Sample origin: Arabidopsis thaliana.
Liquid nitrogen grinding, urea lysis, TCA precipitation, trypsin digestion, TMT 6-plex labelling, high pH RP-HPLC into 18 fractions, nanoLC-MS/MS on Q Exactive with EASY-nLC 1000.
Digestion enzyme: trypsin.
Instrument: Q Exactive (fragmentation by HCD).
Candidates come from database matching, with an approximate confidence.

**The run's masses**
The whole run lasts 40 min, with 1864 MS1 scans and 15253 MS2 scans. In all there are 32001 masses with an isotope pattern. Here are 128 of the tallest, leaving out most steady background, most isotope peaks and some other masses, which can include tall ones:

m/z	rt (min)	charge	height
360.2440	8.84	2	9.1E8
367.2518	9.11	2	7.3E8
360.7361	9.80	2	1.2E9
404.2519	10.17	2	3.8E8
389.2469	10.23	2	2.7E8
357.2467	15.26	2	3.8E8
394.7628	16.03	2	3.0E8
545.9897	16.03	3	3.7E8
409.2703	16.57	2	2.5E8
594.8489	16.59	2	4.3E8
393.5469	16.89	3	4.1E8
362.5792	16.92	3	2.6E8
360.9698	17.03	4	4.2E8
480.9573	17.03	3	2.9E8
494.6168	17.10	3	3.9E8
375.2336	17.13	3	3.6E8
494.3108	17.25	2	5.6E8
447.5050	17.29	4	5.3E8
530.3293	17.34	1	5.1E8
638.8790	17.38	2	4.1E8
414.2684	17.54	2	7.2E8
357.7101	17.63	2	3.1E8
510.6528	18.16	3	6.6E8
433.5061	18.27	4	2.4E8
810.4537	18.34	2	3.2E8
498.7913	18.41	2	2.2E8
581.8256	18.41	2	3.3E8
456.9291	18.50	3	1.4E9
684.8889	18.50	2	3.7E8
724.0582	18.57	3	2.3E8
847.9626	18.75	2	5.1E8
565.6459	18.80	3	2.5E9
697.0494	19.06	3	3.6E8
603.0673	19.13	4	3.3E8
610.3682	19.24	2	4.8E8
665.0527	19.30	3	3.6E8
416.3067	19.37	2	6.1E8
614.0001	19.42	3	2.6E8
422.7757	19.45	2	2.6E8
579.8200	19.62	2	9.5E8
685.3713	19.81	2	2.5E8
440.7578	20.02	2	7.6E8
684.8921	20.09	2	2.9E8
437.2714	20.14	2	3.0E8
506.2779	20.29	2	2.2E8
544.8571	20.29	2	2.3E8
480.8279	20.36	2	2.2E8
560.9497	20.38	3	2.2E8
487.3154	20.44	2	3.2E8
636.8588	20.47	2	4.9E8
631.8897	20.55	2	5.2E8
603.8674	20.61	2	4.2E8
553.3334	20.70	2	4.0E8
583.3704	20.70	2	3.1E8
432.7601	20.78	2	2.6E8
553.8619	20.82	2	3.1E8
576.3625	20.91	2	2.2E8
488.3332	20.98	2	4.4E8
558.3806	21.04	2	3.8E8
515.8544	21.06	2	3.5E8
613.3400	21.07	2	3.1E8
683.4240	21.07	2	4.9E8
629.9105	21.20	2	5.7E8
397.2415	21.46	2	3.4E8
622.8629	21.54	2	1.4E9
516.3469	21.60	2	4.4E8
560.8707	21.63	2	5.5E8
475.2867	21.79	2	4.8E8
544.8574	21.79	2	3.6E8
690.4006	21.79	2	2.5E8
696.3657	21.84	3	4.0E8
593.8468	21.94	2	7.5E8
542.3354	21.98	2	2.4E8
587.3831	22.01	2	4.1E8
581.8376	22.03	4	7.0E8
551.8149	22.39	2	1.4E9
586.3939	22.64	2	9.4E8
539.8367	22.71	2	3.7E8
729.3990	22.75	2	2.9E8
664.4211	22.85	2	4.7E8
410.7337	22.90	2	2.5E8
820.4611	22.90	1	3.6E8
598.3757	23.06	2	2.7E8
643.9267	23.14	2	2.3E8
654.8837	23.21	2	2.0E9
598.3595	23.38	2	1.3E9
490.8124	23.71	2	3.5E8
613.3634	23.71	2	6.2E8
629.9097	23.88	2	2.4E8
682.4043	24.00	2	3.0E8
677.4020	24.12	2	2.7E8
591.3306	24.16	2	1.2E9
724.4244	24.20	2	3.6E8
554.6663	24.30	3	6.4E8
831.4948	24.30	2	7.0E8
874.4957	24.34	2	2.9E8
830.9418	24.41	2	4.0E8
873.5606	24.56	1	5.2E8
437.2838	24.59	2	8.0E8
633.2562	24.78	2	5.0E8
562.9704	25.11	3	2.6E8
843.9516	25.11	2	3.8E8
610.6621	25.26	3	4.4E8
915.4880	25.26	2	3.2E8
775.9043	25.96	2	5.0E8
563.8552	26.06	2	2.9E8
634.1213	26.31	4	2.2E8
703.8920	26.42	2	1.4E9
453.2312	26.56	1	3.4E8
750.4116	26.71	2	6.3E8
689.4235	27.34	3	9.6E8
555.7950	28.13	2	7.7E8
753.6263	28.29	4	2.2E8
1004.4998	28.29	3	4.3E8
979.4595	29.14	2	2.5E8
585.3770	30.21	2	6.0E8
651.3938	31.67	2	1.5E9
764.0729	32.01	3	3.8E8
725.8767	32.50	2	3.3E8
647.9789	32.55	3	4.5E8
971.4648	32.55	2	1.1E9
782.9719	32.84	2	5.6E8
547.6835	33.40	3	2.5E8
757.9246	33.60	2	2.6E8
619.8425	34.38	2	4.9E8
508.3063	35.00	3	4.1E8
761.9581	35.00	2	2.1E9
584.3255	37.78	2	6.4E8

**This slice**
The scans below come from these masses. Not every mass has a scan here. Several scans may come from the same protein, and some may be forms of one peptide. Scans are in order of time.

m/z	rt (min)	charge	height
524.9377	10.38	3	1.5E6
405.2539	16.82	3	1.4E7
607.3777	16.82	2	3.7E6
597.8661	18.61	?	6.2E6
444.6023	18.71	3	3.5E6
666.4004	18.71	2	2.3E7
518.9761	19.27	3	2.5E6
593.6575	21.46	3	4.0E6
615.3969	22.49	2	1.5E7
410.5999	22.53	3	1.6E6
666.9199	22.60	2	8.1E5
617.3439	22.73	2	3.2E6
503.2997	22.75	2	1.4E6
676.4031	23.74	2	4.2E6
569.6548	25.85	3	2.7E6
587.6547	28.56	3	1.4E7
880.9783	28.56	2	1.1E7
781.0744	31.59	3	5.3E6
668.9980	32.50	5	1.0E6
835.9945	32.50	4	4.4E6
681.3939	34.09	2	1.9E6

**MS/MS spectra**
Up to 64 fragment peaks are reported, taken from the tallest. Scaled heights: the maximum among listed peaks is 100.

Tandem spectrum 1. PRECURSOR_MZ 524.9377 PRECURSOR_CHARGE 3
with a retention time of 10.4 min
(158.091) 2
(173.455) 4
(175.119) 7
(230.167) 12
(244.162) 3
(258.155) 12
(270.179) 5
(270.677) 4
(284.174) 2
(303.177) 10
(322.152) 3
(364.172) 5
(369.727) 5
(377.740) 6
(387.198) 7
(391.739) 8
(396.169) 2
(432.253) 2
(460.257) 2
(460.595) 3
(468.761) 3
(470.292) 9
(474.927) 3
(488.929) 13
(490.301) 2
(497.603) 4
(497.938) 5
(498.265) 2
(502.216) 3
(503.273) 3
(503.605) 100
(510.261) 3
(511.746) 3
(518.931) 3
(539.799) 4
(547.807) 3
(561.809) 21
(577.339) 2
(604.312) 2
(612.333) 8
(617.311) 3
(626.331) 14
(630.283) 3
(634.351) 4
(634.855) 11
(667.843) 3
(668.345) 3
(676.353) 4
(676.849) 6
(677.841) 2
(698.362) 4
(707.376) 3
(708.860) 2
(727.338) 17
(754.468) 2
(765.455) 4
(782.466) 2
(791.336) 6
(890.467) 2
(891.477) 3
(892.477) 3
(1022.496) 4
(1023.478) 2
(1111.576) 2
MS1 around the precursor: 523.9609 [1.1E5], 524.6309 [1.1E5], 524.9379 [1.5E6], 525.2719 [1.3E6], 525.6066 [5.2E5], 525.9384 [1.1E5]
Leading candidate: (tmt)-RTPPTPQDEM(ox)R
P(correct): 99%
Annotation: 158.09 [y1-NH3], 175.12 [y1], 244.16 [b2++], 258.16 [y2-CH4SO], 284.17 [b3-NH3++], 322.15 [y2], 364.17 [y6-CH4SO++], 387.20 [y3-CH4SO], 391.74 [b5++], 396.17 [y6++], 470.29 [b2-NH3], 503.61 [precursor-CH4SO+++], 518.93 [precursor-H2O+++], 561.81 [b8++], 626.33 [b9++], 630.28 [y5-CH4SO], 727.34 [y6-CH4SO], 765.46 [b5-NH3], 782.47 [b5], 791.34 [y6]

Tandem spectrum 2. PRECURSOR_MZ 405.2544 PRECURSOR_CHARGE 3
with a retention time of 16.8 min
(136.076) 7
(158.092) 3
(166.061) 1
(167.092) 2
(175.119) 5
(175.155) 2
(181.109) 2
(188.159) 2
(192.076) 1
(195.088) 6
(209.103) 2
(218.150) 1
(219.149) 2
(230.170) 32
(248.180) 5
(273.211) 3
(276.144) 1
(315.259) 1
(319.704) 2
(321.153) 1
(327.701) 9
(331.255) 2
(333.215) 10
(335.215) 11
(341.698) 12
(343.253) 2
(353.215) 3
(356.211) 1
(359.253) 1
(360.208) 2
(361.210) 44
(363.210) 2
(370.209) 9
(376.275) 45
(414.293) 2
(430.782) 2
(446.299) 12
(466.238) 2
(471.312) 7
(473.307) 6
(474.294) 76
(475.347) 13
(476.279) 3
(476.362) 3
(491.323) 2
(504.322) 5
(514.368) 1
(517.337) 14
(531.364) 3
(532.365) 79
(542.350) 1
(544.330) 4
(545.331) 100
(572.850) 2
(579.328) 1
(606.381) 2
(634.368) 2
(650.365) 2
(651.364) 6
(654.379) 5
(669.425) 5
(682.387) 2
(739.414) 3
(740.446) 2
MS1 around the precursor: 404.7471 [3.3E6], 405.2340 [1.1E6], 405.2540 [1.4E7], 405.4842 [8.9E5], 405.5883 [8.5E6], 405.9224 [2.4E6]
Leading candidate: (tmt)-MLAHGVK(tmt)
P(correct): 99%
Annotation: 167.09 [internal HG-CO], 181.11 [internal AH-CO], 195.09 [internal HG], 209.10 [internal AH], 230.17 [whole tag], 333.22 [a1], 335.22 [y4++], 341.70 [b4++], 361.21 [b1], 370.21 [b5++], 376.28 [y1], 446.30 [a2], 474.29 [b2], 475.35 [y2], 517.34 [a3], 532.37 [y3], 545.33 [b3], 669.43 [y4], 682.39 [b4], 739.41 [b5]

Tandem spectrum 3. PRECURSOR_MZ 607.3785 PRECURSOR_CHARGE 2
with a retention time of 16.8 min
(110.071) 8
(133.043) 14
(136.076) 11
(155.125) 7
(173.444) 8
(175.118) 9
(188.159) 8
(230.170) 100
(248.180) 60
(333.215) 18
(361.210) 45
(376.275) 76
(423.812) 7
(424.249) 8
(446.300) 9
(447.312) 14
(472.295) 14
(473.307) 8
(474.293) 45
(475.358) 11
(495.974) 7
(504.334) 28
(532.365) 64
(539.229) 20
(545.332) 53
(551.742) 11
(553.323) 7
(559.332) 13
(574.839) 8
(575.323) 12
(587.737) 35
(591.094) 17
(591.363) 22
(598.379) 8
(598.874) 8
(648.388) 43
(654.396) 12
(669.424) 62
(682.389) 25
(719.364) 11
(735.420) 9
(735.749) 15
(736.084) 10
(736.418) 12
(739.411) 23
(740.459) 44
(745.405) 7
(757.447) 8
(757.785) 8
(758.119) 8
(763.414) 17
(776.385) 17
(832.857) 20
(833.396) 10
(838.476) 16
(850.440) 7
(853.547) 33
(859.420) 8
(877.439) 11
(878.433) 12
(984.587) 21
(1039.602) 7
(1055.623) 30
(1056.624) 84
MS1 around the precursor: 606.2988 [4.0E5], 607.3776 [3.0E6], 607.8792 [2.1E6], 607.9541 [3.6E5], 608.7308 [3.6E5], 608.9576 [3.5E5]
The same neutral mass as scan 2, at another charge and at about the same time. Recurring here: that scan's b1, b2, b3, b4, b5, y1, y3 and y4.
Leading candidate: (tmt)-MLAHGVK(tmt)
P(correct): 99%
Annotation: 110.07 [immonium H], 230.17 [whole tag], 333.22 [a1], 361.21 [b1], 376.28 [y1], 446.30 [a2], 474.29 [b2], 532.37 [y3], 545.33 [b3], 654.40 [a4], 669.42 [y4], 682.39 [b4], 739.41 [b5], 740.46 [y5], 838.48 [b6], 853.55 [y6]

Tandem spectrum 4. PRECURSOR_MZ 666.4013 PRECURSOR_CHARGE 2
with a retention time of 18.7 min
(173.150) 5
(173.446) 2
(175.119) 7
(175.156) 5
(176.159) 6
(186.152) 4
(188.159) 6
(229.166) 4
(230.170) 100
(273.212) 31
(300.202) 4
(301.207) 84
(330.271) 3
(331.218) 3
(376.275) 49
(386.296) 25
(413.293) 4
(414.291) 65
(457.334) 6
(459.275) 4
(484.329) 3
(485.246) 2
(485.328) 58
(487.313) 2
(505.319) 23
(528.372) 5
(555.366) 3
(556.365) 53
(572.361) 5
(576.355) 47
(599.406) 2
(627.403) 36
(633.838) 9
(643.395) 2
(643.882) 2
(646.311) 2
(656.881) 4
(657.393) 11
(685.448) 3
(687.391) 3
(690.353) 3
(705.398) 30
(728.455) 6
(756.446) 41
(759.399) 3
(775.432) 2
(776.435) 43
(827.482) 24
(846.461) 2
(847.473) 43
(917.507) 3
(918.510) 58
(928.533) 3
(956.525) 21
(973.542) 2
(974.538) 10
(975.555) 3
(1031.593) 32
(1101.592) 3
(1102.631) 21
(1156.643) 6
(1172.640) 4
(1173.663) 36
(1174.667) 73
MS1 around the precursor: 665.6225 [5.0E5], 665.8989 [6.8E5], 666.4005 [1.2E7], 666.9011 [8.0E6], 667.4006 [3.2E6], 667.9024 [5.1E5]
Leading candidate: (tmt)-AIAAAEAEK(tmt)
P(correct): 99%
Annotation: 230.17 [whole tag], 273.21 [a1], 301.21 [b1], 376.28 [y1], 386.30 [a2], 414.29 [b2], 457.33 [a3], 485.33 [b3], 487.31 [y2-H2O], 505.32 [y2], 528.37 [a4], 556.37 [b4], 576.36 [y3], 599.41 [a5], 627.40 [b5], 657.39 [precursor-H2O++], 687.39 [y4-H2O], 705.40 [y4], 728.46 [a6], 756.45 [b6], 776.44 [y5], 827.48 [b7], 847.47 [y6], 918.51 [y7], 928.53 [a8], 956.53 [b8], 1031.59 [y8]

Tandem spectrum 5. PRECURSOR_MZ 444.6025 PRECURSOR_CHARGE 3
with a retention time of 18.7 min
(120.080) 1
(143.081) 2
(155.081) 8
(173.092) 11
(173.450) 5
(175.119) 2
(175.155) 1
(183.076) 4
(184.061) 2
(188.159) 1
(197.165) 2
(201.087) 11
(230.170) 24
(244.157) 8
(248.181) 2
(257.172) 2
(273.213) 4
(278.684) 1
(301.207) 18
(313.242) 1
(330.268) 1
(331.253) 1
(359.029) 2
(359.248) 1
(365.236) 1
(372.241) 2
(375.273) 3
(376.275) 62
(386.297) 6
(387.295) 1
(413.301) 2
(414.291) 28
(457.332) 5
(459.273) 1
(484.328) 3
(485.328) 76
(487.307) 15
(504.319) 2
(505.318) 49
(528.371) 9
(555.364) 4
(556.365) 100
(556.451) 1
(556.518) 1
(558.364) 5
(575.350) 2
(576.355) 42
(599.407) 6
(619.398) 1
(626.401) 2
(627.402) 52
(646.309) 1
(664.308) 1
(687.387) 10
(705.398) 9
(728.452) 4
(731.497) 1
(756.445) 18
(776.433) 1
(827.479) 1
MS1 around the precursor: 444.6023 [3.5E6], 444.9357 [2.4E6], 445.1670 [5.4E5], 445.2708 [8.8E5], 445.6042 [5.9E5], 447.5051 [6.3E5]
The same neutral mass as scan 4, at another charge and at about the same time. The peaks in common include that scan's b5, b6, b7, y1, y2, y3, y4 and y5.
Leading candidate: (tmt)-AIAAAEAEK(tmt)
P(correct): 99%
Annotation: 143.08 [internal AA], 173.09 [internal AE-CO], 183.08 [internal AE-H2O], 201.09 [internal AE], 230.17 [whole tag], 244.16 [y2-H2O++], 273.21 [a1], 301.21 [b1], 359.25 [y1-NH3], 376.28 [y1], 386.30 [a2], 414.29 [b2], 457.33 [a3], 485.33 [b3], 487.31 [y2-H2O], 505.32 [y2], 528.37 [a4], 556.37 [b4], 576.36 [y3], 599.41 [a5], 627.40 [b5], 687.39 [y4-H2O], 705.40 [y4], 728.45 [a6], 756.45 [b6], 776.43 [y5], 827.48 [b7]

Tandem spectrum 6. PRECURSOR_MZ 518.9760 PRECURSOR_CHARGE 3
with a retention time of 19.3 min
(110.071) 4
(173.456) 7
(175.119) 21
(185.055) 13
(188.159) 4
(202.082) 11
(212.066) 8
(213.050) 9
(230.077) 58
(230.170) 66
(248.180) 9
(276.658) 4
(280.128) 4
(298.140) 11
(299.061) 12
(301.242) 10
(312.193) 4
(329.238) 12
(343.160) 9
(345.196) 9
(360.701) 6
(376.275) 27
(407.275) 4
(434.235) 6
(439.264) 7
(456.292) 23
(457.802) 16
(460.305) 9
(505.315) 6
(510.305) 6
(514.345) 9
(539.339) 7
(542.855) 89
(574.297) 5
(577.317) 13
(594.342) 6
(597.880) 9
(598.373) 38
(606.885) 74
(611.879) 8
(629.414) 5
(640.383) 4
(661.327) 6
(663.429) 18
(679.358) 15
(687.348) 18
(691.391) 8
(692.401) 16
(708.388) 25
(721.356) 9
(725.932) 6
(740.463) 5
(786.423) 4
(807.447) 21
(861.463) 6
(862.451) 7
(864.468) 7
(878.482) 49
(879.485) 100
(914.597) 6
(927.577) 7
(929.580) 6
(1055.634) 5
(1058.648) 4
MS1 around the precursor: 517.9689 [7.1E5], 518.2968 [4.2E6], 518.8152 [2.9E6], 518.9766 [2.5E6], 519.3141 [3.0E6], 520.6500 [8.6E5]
Leading candidate: unknown

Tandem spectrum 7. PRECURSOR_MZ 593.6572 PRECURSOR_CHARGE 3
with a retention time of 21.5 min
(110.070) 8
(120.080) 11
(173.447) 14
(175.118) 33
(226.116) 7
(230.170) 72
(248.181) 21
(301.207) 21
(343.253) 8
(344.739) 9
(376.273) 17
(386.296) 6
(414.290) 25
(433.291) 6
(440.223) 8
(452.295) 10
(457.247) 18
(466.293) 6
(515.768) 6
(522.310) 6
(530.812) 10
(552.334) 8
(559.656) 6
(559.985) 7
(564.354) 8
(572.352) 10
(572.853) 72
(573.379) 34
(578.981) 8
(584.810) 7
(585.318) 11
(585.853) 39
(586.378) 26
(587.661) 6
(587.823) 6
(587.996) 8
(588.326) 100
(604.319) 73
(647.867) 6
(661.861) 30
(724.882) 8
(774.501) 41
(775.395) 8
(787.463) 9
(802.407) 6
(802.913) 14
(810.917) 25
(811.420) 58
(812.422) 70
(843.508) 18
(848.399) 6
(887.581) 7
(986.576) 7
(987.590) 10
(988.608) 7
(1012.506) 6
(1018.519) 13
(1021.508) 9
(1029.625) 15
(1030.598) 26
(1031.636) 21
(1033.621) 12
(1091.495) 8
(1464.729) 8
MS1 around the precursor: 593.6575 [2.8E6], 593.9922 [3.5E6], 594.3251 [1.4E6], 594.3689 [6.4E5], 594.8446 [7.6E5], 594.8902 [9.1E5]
Leading candidate: (tmt)-TK(tmt)GWEDFPQGR
P(correct): 99%
Annotation: 120.08 [immonium F], 175.12 [y1], 230.17 [whole tag], 344.74 [b2++], 440.22 [y4-NH3], 457.25 [y4], 466.29 [b4++], 530.81 [b5++], 587.66 [precursor-H2O+++], 588.00 [precursor-H2O+++ isotope], 588.33 [b6++], 604.32 [y5], 661.86 [b7++], 724.88 [y10++], 802.91 [b10++], 848.40 [y7], 1091.50 [y9]

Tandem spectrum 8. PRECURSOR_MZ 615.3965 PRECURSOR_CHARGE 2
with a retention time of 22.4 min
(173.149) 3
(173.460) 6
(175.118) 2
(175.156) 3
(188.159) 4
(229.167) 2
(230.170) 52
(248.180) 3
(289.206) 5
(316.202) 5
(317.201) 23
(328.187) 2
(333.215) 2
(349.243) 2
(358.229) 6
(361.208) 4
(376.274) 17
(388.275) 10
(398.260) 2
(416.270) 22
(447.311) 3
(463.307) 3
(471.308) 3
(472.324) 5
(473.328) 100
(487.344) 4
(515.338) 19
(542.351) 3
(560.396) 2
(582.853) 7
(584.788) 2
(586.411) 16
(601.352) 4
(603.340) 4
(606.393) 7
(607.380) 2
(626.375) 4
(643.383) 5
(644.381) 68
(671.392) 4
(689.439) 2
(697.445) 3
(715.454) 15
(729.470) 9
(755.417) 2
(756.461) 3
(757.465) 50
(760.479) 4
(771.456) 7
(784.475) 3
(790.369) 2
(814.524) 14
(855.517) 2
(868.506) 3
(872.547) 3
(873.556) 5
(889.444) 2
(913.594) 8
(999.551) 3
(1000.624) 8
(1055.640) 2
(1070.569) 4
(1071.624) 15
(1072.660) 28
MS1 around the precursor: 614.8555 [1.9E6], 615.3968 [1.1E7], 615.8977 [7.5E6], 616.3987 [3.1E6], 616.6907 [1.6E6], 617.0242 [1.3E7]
Leading candidate: (tmt)-SVVEIPK(tmt)
P(correct): 99%
Annotation: 230.17 [whole tag], 289.21 [a1], 317.20 [b1], 328.19 [internal VVE], 358.23 [y4++], 376.27 [y1], 388.28 [a2], 398.26 [b2-H2O], 416.27 [b2], 473.33 [y2], 487.34 [a3], 515.34 [b3], 586.41 [y3], 606.39 [precursor-H2O++], 626.38 [b4-H2O], 644.38 [b4], 697.45 [y4-H2O], 715.45 [y4], 729.47 [a5], 757.47 [b5], 814.52 [y5], 913.59 [y6]

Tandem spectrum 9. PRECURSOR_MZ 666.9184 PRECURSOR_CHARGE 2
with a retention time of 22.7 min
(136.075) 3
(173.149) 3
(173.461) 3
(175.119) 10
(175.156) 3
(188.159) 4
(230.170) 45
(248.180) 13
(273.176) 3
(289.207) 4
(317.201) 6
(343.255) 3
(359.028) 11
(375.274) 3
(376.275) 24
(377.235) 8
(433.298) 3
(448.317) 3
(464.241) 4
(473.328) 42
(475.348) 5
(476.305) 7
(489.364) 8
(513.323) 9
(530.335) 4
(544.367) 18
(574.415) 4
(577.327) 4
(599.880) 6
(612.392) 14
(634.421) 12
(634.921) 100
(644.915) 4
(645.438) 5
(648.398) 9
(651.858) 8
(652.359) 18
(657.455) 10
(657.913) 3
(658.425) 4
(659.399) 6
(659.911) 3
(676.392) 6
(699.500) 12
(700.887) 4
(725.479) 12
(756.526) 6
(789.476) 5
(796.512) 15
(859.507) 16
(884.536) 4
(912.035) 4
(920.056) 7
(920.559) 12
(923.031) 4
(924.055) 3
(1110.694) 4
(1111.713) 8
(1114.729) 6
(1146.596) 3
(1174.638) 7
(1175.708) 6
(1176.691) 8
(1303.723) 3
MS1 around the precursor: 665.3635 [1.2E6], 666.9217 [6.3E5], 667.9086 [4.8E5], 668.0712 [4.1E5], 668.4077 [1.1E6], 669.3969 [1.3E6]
Leading candidate: (tmt)-SM(ox)LVLAPK(tmt)
P(correct): 99%
Annotation: 230.17 [whole tag], 289.21 [a1], 317.20 [b1], 376.28 [y1], 464.24 [b2], 473.33 [y2], 513.32 [b3-CH4SO], 544.37 [y3], 577.33 [b3], 612.39 [b4-CH4SO], 634.92 [precursor-CH4SO++], 648.40 [a4], 657.46 [y4], 657.91 [precursor-H2O++], 676.39 [b4], 725.48 [b5-CH4SO], 756.53 [y5], 789.48 [b5], 796.51 [b6-CH4SO]

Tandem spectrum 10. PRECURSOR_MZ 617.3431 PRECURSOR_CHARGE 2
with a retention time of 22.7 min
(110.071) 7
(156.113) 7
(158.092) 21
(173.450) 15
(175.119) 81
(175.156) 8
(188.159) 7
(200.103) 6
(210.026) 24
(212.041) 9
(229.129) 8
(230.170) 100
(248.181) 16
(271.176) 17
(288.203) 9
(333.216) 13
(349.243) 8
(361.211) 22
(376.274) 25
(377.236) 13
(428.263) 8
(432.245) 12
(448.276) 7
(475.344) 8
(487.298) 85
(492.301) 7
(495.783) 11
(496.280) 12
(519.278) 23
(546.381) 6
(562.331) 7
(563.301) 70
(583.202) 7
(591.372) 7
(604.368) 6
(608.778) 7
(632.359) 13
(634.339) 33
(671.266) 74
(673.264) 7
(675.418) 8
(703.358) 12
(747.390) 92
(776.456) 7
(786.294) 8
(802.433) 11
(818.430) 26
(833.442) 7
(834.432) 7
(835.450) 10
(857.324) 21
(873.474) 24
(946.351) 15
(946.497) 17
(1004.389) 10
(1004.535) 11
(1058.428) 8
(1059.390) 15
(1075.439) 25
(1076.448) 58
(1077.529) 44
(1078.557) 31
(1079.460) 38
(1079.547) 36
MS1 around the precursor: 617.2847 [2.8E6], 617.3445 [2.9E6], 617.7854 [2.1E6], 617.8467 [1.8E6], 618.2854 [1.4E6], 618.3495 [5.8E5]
Leading candidate: (tmt)-MASIDAQLR
P(correct): 99%
Annotation: 158.09 [y1-NH3], 175.12 [y1], 230.17 [whole tag], 271.18 [y2-NH3], 288.20 [y2], 333.22 [a1], 361.21 [b1], 432.25 [b2], 487.30 [y4], 519.28 [b3], 604.37 [a4], 632.36 [b4], 747.39 [b5], 802.43 [y7], 818.43 [b6], 873.47 [y8], 946.50 [b7]

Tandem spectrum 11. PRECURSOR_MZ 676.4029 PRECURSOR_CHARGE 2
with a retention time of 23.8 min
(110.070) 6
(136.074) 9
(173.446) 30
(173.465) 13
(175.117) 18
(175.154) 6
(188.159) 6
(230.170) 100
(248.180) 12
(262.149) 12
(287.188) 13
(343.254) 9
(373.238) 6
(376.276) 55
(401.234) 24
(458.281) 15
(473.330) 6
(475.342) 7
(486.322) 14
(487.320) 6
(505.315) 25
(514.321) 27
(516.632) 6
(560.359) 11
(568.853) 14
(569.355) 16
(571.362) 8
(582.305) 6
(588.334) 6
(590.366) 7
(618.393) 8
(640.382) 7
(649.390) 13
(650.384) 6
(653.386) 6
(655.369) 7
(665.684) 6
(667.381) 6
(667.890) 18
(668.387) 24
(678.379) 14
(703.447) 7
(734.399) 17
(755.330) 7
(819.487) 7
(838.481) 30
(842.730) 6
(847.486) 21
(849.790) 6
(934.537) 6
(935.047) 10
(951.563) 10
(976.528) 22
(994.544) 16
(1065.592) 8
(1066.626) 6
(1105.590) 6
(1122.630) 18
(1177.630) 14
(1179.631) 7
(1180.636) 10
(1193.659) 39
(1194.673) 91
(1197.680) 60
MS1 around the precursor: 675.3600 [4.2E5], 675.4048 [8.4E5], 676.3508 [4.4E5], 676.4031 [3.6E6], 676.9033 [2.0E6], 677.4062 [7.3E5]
Leading candidate: (tmt)-GNLYGLEK(tmt)
P(correct): 98%
Annotation: 136.07 [immonium Y], 230.17 [whole tag], 287.19 [b1], 373.24 [a2], 376.28 [y1], 401.23 [b2], 486.32 [a3], 505.32 [y2], 514.32 [b3], 618.39 [y3], 667.38 [precursor-H2O++], 667.89 [precursor-NH3++], 668.39 [precursor-NH3++ isotope], 734.40 [b5], 819.49 [a6], 838.48 [y5], 847.49 [b6], 934.54 [y6-NH3], 951.56 [y6], 976.53 [b7], 1065.59 [y7]

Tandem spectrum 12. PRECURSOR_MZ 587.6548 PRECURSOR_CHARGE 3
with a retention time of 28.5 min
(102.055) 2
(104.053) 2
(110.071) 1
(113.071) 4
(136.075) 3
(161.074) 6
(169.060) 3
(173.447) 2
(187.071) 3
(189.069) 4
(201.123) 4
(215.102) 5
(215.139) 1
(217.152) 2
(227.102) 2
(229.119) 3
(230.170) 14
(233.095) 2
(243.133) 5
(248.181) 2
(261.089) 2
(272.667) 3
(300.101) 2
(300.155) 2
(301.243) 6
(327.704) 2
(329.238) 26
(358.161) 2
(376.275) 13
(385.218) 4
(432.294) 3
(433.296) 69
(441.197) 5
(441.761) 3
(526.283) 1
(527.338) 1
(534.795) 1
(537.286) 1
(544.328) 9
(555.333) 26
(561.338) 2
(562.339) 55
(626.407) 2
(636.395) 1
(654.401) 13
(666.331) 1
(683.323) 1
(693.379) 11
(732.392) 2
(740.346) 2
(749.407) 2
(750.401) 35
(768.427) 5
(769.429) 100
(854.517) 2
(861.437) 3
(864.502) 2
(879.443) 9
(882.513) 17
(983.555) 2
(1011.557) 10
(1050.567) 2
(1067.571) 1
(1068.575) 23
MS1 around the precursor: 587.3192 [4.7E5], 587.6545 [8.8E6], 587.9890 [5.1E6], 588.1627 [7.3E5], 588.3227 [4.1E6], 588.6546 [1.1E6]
Leading candidate: (tmt)-VPEVDLEGMEGK(tmt)
P(correct): 99%
Annotation: 102.06 [immonium E], 104.05 [immonium M], 161.07 [internal GM-CO], 169.06 [internal EG-H2O], 187.07 [internal EG], 189.07 [internal GM], 201.12 [internal EV-CO], 215.10 [internal VD], 215.14 [internal LE-CO], 217.15 [y2++], 227.10 [internal PE], 229.12 [internal EV], 230.17 [whole tag], 233.10 [internal ME-CO], 243.13 [internal LE], 261.09 [internal ME], 272.67 [y3-H2O++], 300.16 [internal LEG], 301.24 [a1], 329.24 [b1], 358.16 [internal DLE], 376.28 [y1], 433.30 [y2], 441.20 [internal PEVD], 527.34 [a3], 544.33 [y3-H2O], 555.33 [b3], 562.34 [y3], 626.41 [a4], 636.40 [b4-H2O], 654.40 [b4], 683.32 [internal PEVDLE], 693.38 [y4], 732.39 [y5-H2O], 750.40 [y5], 769.43 [b5], 854.52 [a6], 861.44 [y6-H2O], 864.50 [b6-H2O], 879.44 [y6], 882.51 [b6], 983.56 [a7], 1011.56 [b7], 1050.57 [b8-H2O], 1068.58 [b8]

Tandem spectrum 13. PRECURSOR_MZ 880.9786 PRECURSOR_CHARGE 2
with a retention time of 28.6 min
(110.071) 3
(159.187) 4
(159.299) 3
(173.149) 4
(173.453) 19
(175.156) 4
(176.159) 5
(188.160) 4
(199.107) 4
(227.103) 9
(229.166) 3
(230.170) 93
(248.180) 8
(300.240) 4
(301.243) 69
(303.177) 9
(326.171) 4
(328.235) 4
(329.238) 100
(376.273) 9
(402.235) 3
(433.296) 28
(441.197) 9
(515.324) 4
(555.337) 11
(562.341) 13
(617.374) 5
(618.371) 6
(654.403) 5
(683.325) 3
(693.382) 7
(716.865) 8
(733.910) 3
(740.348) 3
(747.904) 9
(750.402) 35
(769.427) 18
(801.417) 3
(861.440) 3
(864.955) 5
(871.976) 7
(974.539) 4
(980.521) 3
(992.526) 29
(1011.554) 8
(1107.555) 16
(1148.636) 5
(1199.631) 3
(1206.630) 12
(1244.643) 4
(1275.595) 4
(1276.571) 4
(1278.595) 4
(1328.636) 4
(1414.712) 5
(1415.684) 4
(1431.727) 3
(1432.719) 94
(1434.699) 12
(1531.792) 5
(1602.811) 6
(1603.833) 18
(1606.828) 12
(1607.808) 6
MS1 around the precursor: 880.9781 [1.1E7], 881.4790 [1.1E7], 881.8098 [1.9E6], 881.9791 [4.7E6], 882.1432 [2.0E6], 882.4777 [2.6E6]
Same neutral mass as scan 12, at another charge and at about the same time. The peaks in common include that scan's b4, b5, b7, y1, y2, y3, y4 and y5.
Leading candidate: (tmt)-VPEVDLEGMEGK(tmt)
P(correct): 99%
Annotation: 199.11 [internal PE-CO], 227.10 [internal PE], 230.17 [whole tag], 301.24 [a1], 326.17 [internal PEV], 329.24 [b1], 376.27 [y1], 433.30 [y2], 441.20 [internal PEVD], 555.34 [b3], 562.34 [y3], 654.40 [b4], 683.33 [internal PEVDLE], 693.38 [y4], 716.87 [y11++], 750.40 [y5], 769.43 [b5], 861.44 [y6-H2O], 871.98 [precursor-H2O++], 992.53 [y7], 1011.55 [b7], 1107.56 [y8], 1199.63 [b9], 1206.63 [y9], 1414.71 [y11-H2O], 1415.68 [y11-NH3], 1432.72 [y11]

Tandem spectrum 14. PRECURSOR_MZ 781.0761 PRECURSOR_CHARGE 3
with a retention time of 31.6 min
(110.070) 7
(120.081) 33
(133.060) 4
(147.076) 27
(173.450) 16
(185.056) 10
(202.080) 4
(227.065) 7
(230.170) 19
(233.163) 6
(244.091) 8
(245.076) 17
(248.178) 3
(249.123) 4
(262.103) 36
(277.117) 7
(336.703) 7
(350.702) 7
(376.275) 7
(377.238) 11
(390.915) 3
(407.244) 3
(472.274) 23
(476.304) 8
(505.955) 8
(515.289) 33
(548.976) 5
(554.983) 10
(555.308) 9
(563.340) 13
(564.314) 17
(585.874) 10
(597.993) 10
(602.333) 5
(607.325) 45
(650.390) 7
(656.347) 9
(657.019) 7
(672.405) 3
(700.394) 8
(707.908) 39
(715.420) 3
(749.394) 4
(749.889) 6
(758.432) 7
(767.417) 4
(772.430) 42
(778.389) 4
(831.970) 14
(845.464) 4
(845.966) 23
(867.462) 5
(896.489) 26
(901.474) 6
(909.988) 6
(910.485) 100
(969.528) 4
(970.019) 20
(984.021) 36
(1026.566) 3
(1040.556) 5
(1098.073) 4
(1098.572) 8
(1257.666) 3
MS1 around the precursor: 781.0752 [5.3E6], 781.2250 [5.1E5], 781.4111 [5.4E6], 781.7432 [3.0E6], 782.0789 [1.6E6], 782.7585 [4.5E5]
Leading candidate: (tmt)-FVSHLK(tmt)EDEFEFIDQ
P(correct): 99%
Annotation: 110.07 [immonium H], 120.08 [immonium F], 147.08 [y1], 230.17 [whole tag], 244.09 [y2-H2O], 245.08 [y2-NH3], 249.12 [internal EF-CO], 262.10 [y2], 277.12 [internal EF], 350.70 [b4++], 377.24 [b1], 407.24 [b5++], 476.30 [b2], 563.34 [b3], 585.87 [b6++], 602.33 [internal K(tmt)ED], 650.39 [b7++], 672.41 [a4], 700.39 [b4], 707.91 [b8++], 715.42 [internal LK(tmt)ED], 772.43 [b9++], 845.97 [b10++], 901.47 [b11-H2O++], 910.49 [b11++], 984.02 [b12++], 1040.56 [b13++], 1098.07 [b14++], 1098.57 [b14++ isotope]

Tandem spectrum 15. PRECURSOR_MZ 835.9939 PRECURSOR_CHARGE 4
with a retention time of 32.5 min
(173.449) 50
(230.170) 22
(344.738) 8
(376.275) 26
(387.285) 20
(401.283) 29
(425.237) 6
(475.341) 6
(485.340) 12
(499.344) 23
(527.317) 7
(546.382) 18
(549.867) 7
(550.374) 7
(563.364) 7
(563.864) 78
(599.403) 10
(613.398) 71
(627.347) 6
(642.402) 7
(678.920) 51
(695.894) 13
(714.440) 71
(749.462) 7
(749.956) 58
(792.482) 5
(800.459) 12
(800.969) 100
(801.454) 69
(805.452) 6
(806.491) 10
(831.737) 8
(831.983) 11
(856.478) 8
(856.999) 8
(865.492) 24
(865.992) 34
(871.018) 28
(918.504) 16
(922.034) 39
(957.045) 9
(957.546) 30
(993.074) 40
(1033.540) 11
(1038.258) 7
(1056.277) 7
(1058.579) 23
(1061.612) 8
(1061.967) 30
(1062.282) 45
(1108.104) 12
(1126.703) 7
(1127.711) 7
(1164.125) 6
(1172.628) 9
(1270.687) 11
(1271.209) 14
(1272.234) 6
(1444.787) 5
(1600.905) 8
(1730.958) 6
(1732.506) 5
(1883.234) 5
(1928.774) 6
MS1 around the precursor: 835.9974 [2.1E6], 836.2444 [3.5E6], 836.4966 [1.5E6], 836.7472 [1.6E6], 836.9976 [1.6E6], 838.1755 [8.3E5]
Leading candidate: (tmt)-TK(tmt)IPVEVMAALEPIK(tmt)DNEEAVK(tmt)
P(correct): 99%
Annotation: 230.17 [whole tag], 344.74 [b2++], 376.28 [y1], 401.28 [b3++], 425.24 [internal PVEV], 475.34 [y2], 499.34 [b5++], 546.38 [y3], 563.86 [b6++], 613.40 [b7++], 678.92 [b8++], 695.89 [y8++], 714.44 [b9++], 749.96 [b10++], 800.97 [y10++], 806.49 [b11++], 831.74 [precursor-NH3++++], 831.98 [precursor-NH3++++ isotope], 856.48 [y11-H2O++], 865.49 [y11++], 865.99 [y11++ isotope], 871.02 [b12++], 918.50 [y6], 922.03 [y12++], 957.55 [y13++], 993.07 [y14++], 1033.54 [y7], 1058.58 [y15++], 1108.10 [y16++], 1126.70 [b6], 1127.71 [b6 isotope], 1164.13 [y17-NH3++], 1172.63 [y17++], 1270.69 [y19++], 1600.91 [y10]

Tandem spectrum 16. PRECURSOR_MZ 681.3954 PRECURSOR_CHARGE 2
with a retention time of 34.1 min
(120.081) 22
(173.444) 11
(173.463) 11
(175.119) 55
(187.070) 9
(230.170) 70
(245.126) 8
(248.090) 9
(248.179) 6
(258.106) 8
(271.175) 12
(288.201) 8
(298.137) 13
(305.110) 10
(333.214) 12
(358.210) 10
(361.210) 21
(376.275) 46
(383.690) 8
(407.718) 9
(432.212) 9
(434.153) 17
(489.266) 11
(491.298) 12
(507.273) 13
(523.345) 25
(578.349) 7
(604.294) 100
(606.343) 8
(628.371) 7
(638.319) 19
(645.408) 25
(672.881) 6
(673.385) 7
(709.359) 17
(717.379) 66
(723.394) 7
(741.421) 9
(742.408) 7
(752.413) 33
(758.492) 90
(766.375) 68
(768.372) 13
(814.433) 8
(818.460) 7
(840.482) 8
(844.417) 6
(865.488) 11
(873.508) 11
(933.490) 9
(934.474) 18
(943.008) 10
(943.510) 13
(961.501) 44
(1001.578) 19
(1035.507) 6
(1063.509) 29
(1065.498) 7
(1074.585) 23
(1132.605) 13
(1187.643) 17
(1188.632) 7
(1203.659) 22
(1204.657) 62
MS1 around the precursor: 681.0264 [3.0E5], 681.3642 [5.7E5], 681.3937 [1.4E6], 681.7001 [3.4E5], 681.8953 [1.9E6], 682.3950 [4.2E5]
Leading candidate: (tmt)-MQDLPFLLR
P(correct): 99%
Annotation: 120.08 [immonium F], 175.12 [y1], 230.17 [whole tag], 245.13 [internal PF], 271.18 [y2-NH3], 288.20 [y2], 333.21 [a1], 358.21 [internal LPF], 361.21 [b1], 489.27 [b2], 604.29 [b3], 645.41 [y5], 672.88 [precursor-NH3++], 673.39 [precursor-NH3++ isotope], 717.38 [b4], 758.49 [y6], 814.43 [b5], 961.50 [b6], 1001.58 [y8], 1074.59 [b7]

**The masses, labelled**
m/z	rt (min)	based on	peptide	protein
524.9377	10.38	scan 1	(tmt)-RTPPTPQDEM(ox)R	phosphoenolpyruvate carboxylase (A0A7G2EJX0) (or a close relative)
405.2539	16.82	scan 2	(tmt)-MLAHGVK(tmt)	MTHFR2
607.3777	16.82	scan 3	(tmt)-MLAHGVK(tmt)	MTHFR2
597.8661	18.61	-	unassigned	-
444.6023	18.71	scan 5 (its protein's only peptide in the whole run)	(tmt)-AIAAAEAEK(tmt)	ALAAT1 (or a close relative) (rests on one peptide)
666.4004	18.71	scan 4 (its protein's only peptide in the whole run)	(tmt)-AIAAAEAEK(tmt)	ALAAT1 (or a close relative) (rests on one peptide)
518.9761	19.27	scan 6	unassigned	-
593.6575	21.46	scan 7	(tmt)-TK(tmt)GWEDFPQGR	MTHFR2
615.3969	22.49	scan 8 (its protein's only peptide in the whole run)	(tmt)-SVVEIPK(tmt)	tryptophan synthase (A0A178UFQ0) (rests on one peptide)
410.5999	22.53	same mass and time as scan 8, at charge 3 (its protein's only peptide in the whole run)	(tmt)-SVVEIPK(tmt)	tryptophan synthase (A0A178UFQ0) (rests on one peptide)
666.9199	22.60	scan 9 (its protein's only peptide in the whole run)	(tmt)-SM(ox)LVLAPK(tmt)	CTEXP (rests on one peptide)
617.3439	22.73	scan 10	(tmt)-MASIDAQLR	phosphoenolpyruvate carboxylase (A0A7G2EJX0) (or a close relative)
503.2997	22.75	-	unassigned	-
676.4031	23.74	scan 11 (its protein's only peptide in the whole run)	(tmt)-GNLYGLEK(tmt)	LARP1A (rests on one peptide)
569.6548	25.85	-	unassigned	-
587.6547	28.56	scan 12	(tmt)-VPEVDLEGMEGK(tmt)	FTRA1
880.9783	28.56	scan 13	(tmt)-VPEVDLEGMEGK(tmt)	FTRA1
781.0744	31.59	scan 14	(tmt)-FVSHLK(tmt)EDEFEFIDQ	FTRA1
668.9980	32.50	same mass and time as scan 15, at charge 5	(tmt)-TK(tmt)IPVEVMAALEPIK(tmt)DNEEAVK(tmt)	MTHFR2
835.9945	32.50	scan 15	(tmt)-TK(tmt)IPVEVMAALEPIK(tmt)DNEEAVK(tmt)	MTHFR2
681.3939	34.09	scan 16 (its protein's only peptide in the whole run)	(tmt)-MQDLPFLLR	E3 ubiquitin-protein ligase RNF170-like protein (DUF 1232) (F4I1E4) (rests on one peptide)

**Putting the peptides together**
- Scans 1 and 10: 2 peptides of phosphoenolpyruvate carboxylase (AT9943_LOCUS9249, A0A7G2EJX0). These scans cover residues 9-17 and 227-237 of its 1221 residues. Each could also come from a close relative.
- Scans 2, 3, 7 and 15: 3 peptides of Methylenetetrahydrofolate reductase (NADH) 2 (MTHFR2, O80585). These scans cover residues 239-260, 274-280 and 343-353 of its 594 residues.
- Scans 12, 13 and 14: 2 peptides of Ferredoxin-thioredoxin reductase subunit A1, chloroplastic (FTRA1, Q9FHL4). These scans cover residues 122-133 and 168-182 of its 182 residues.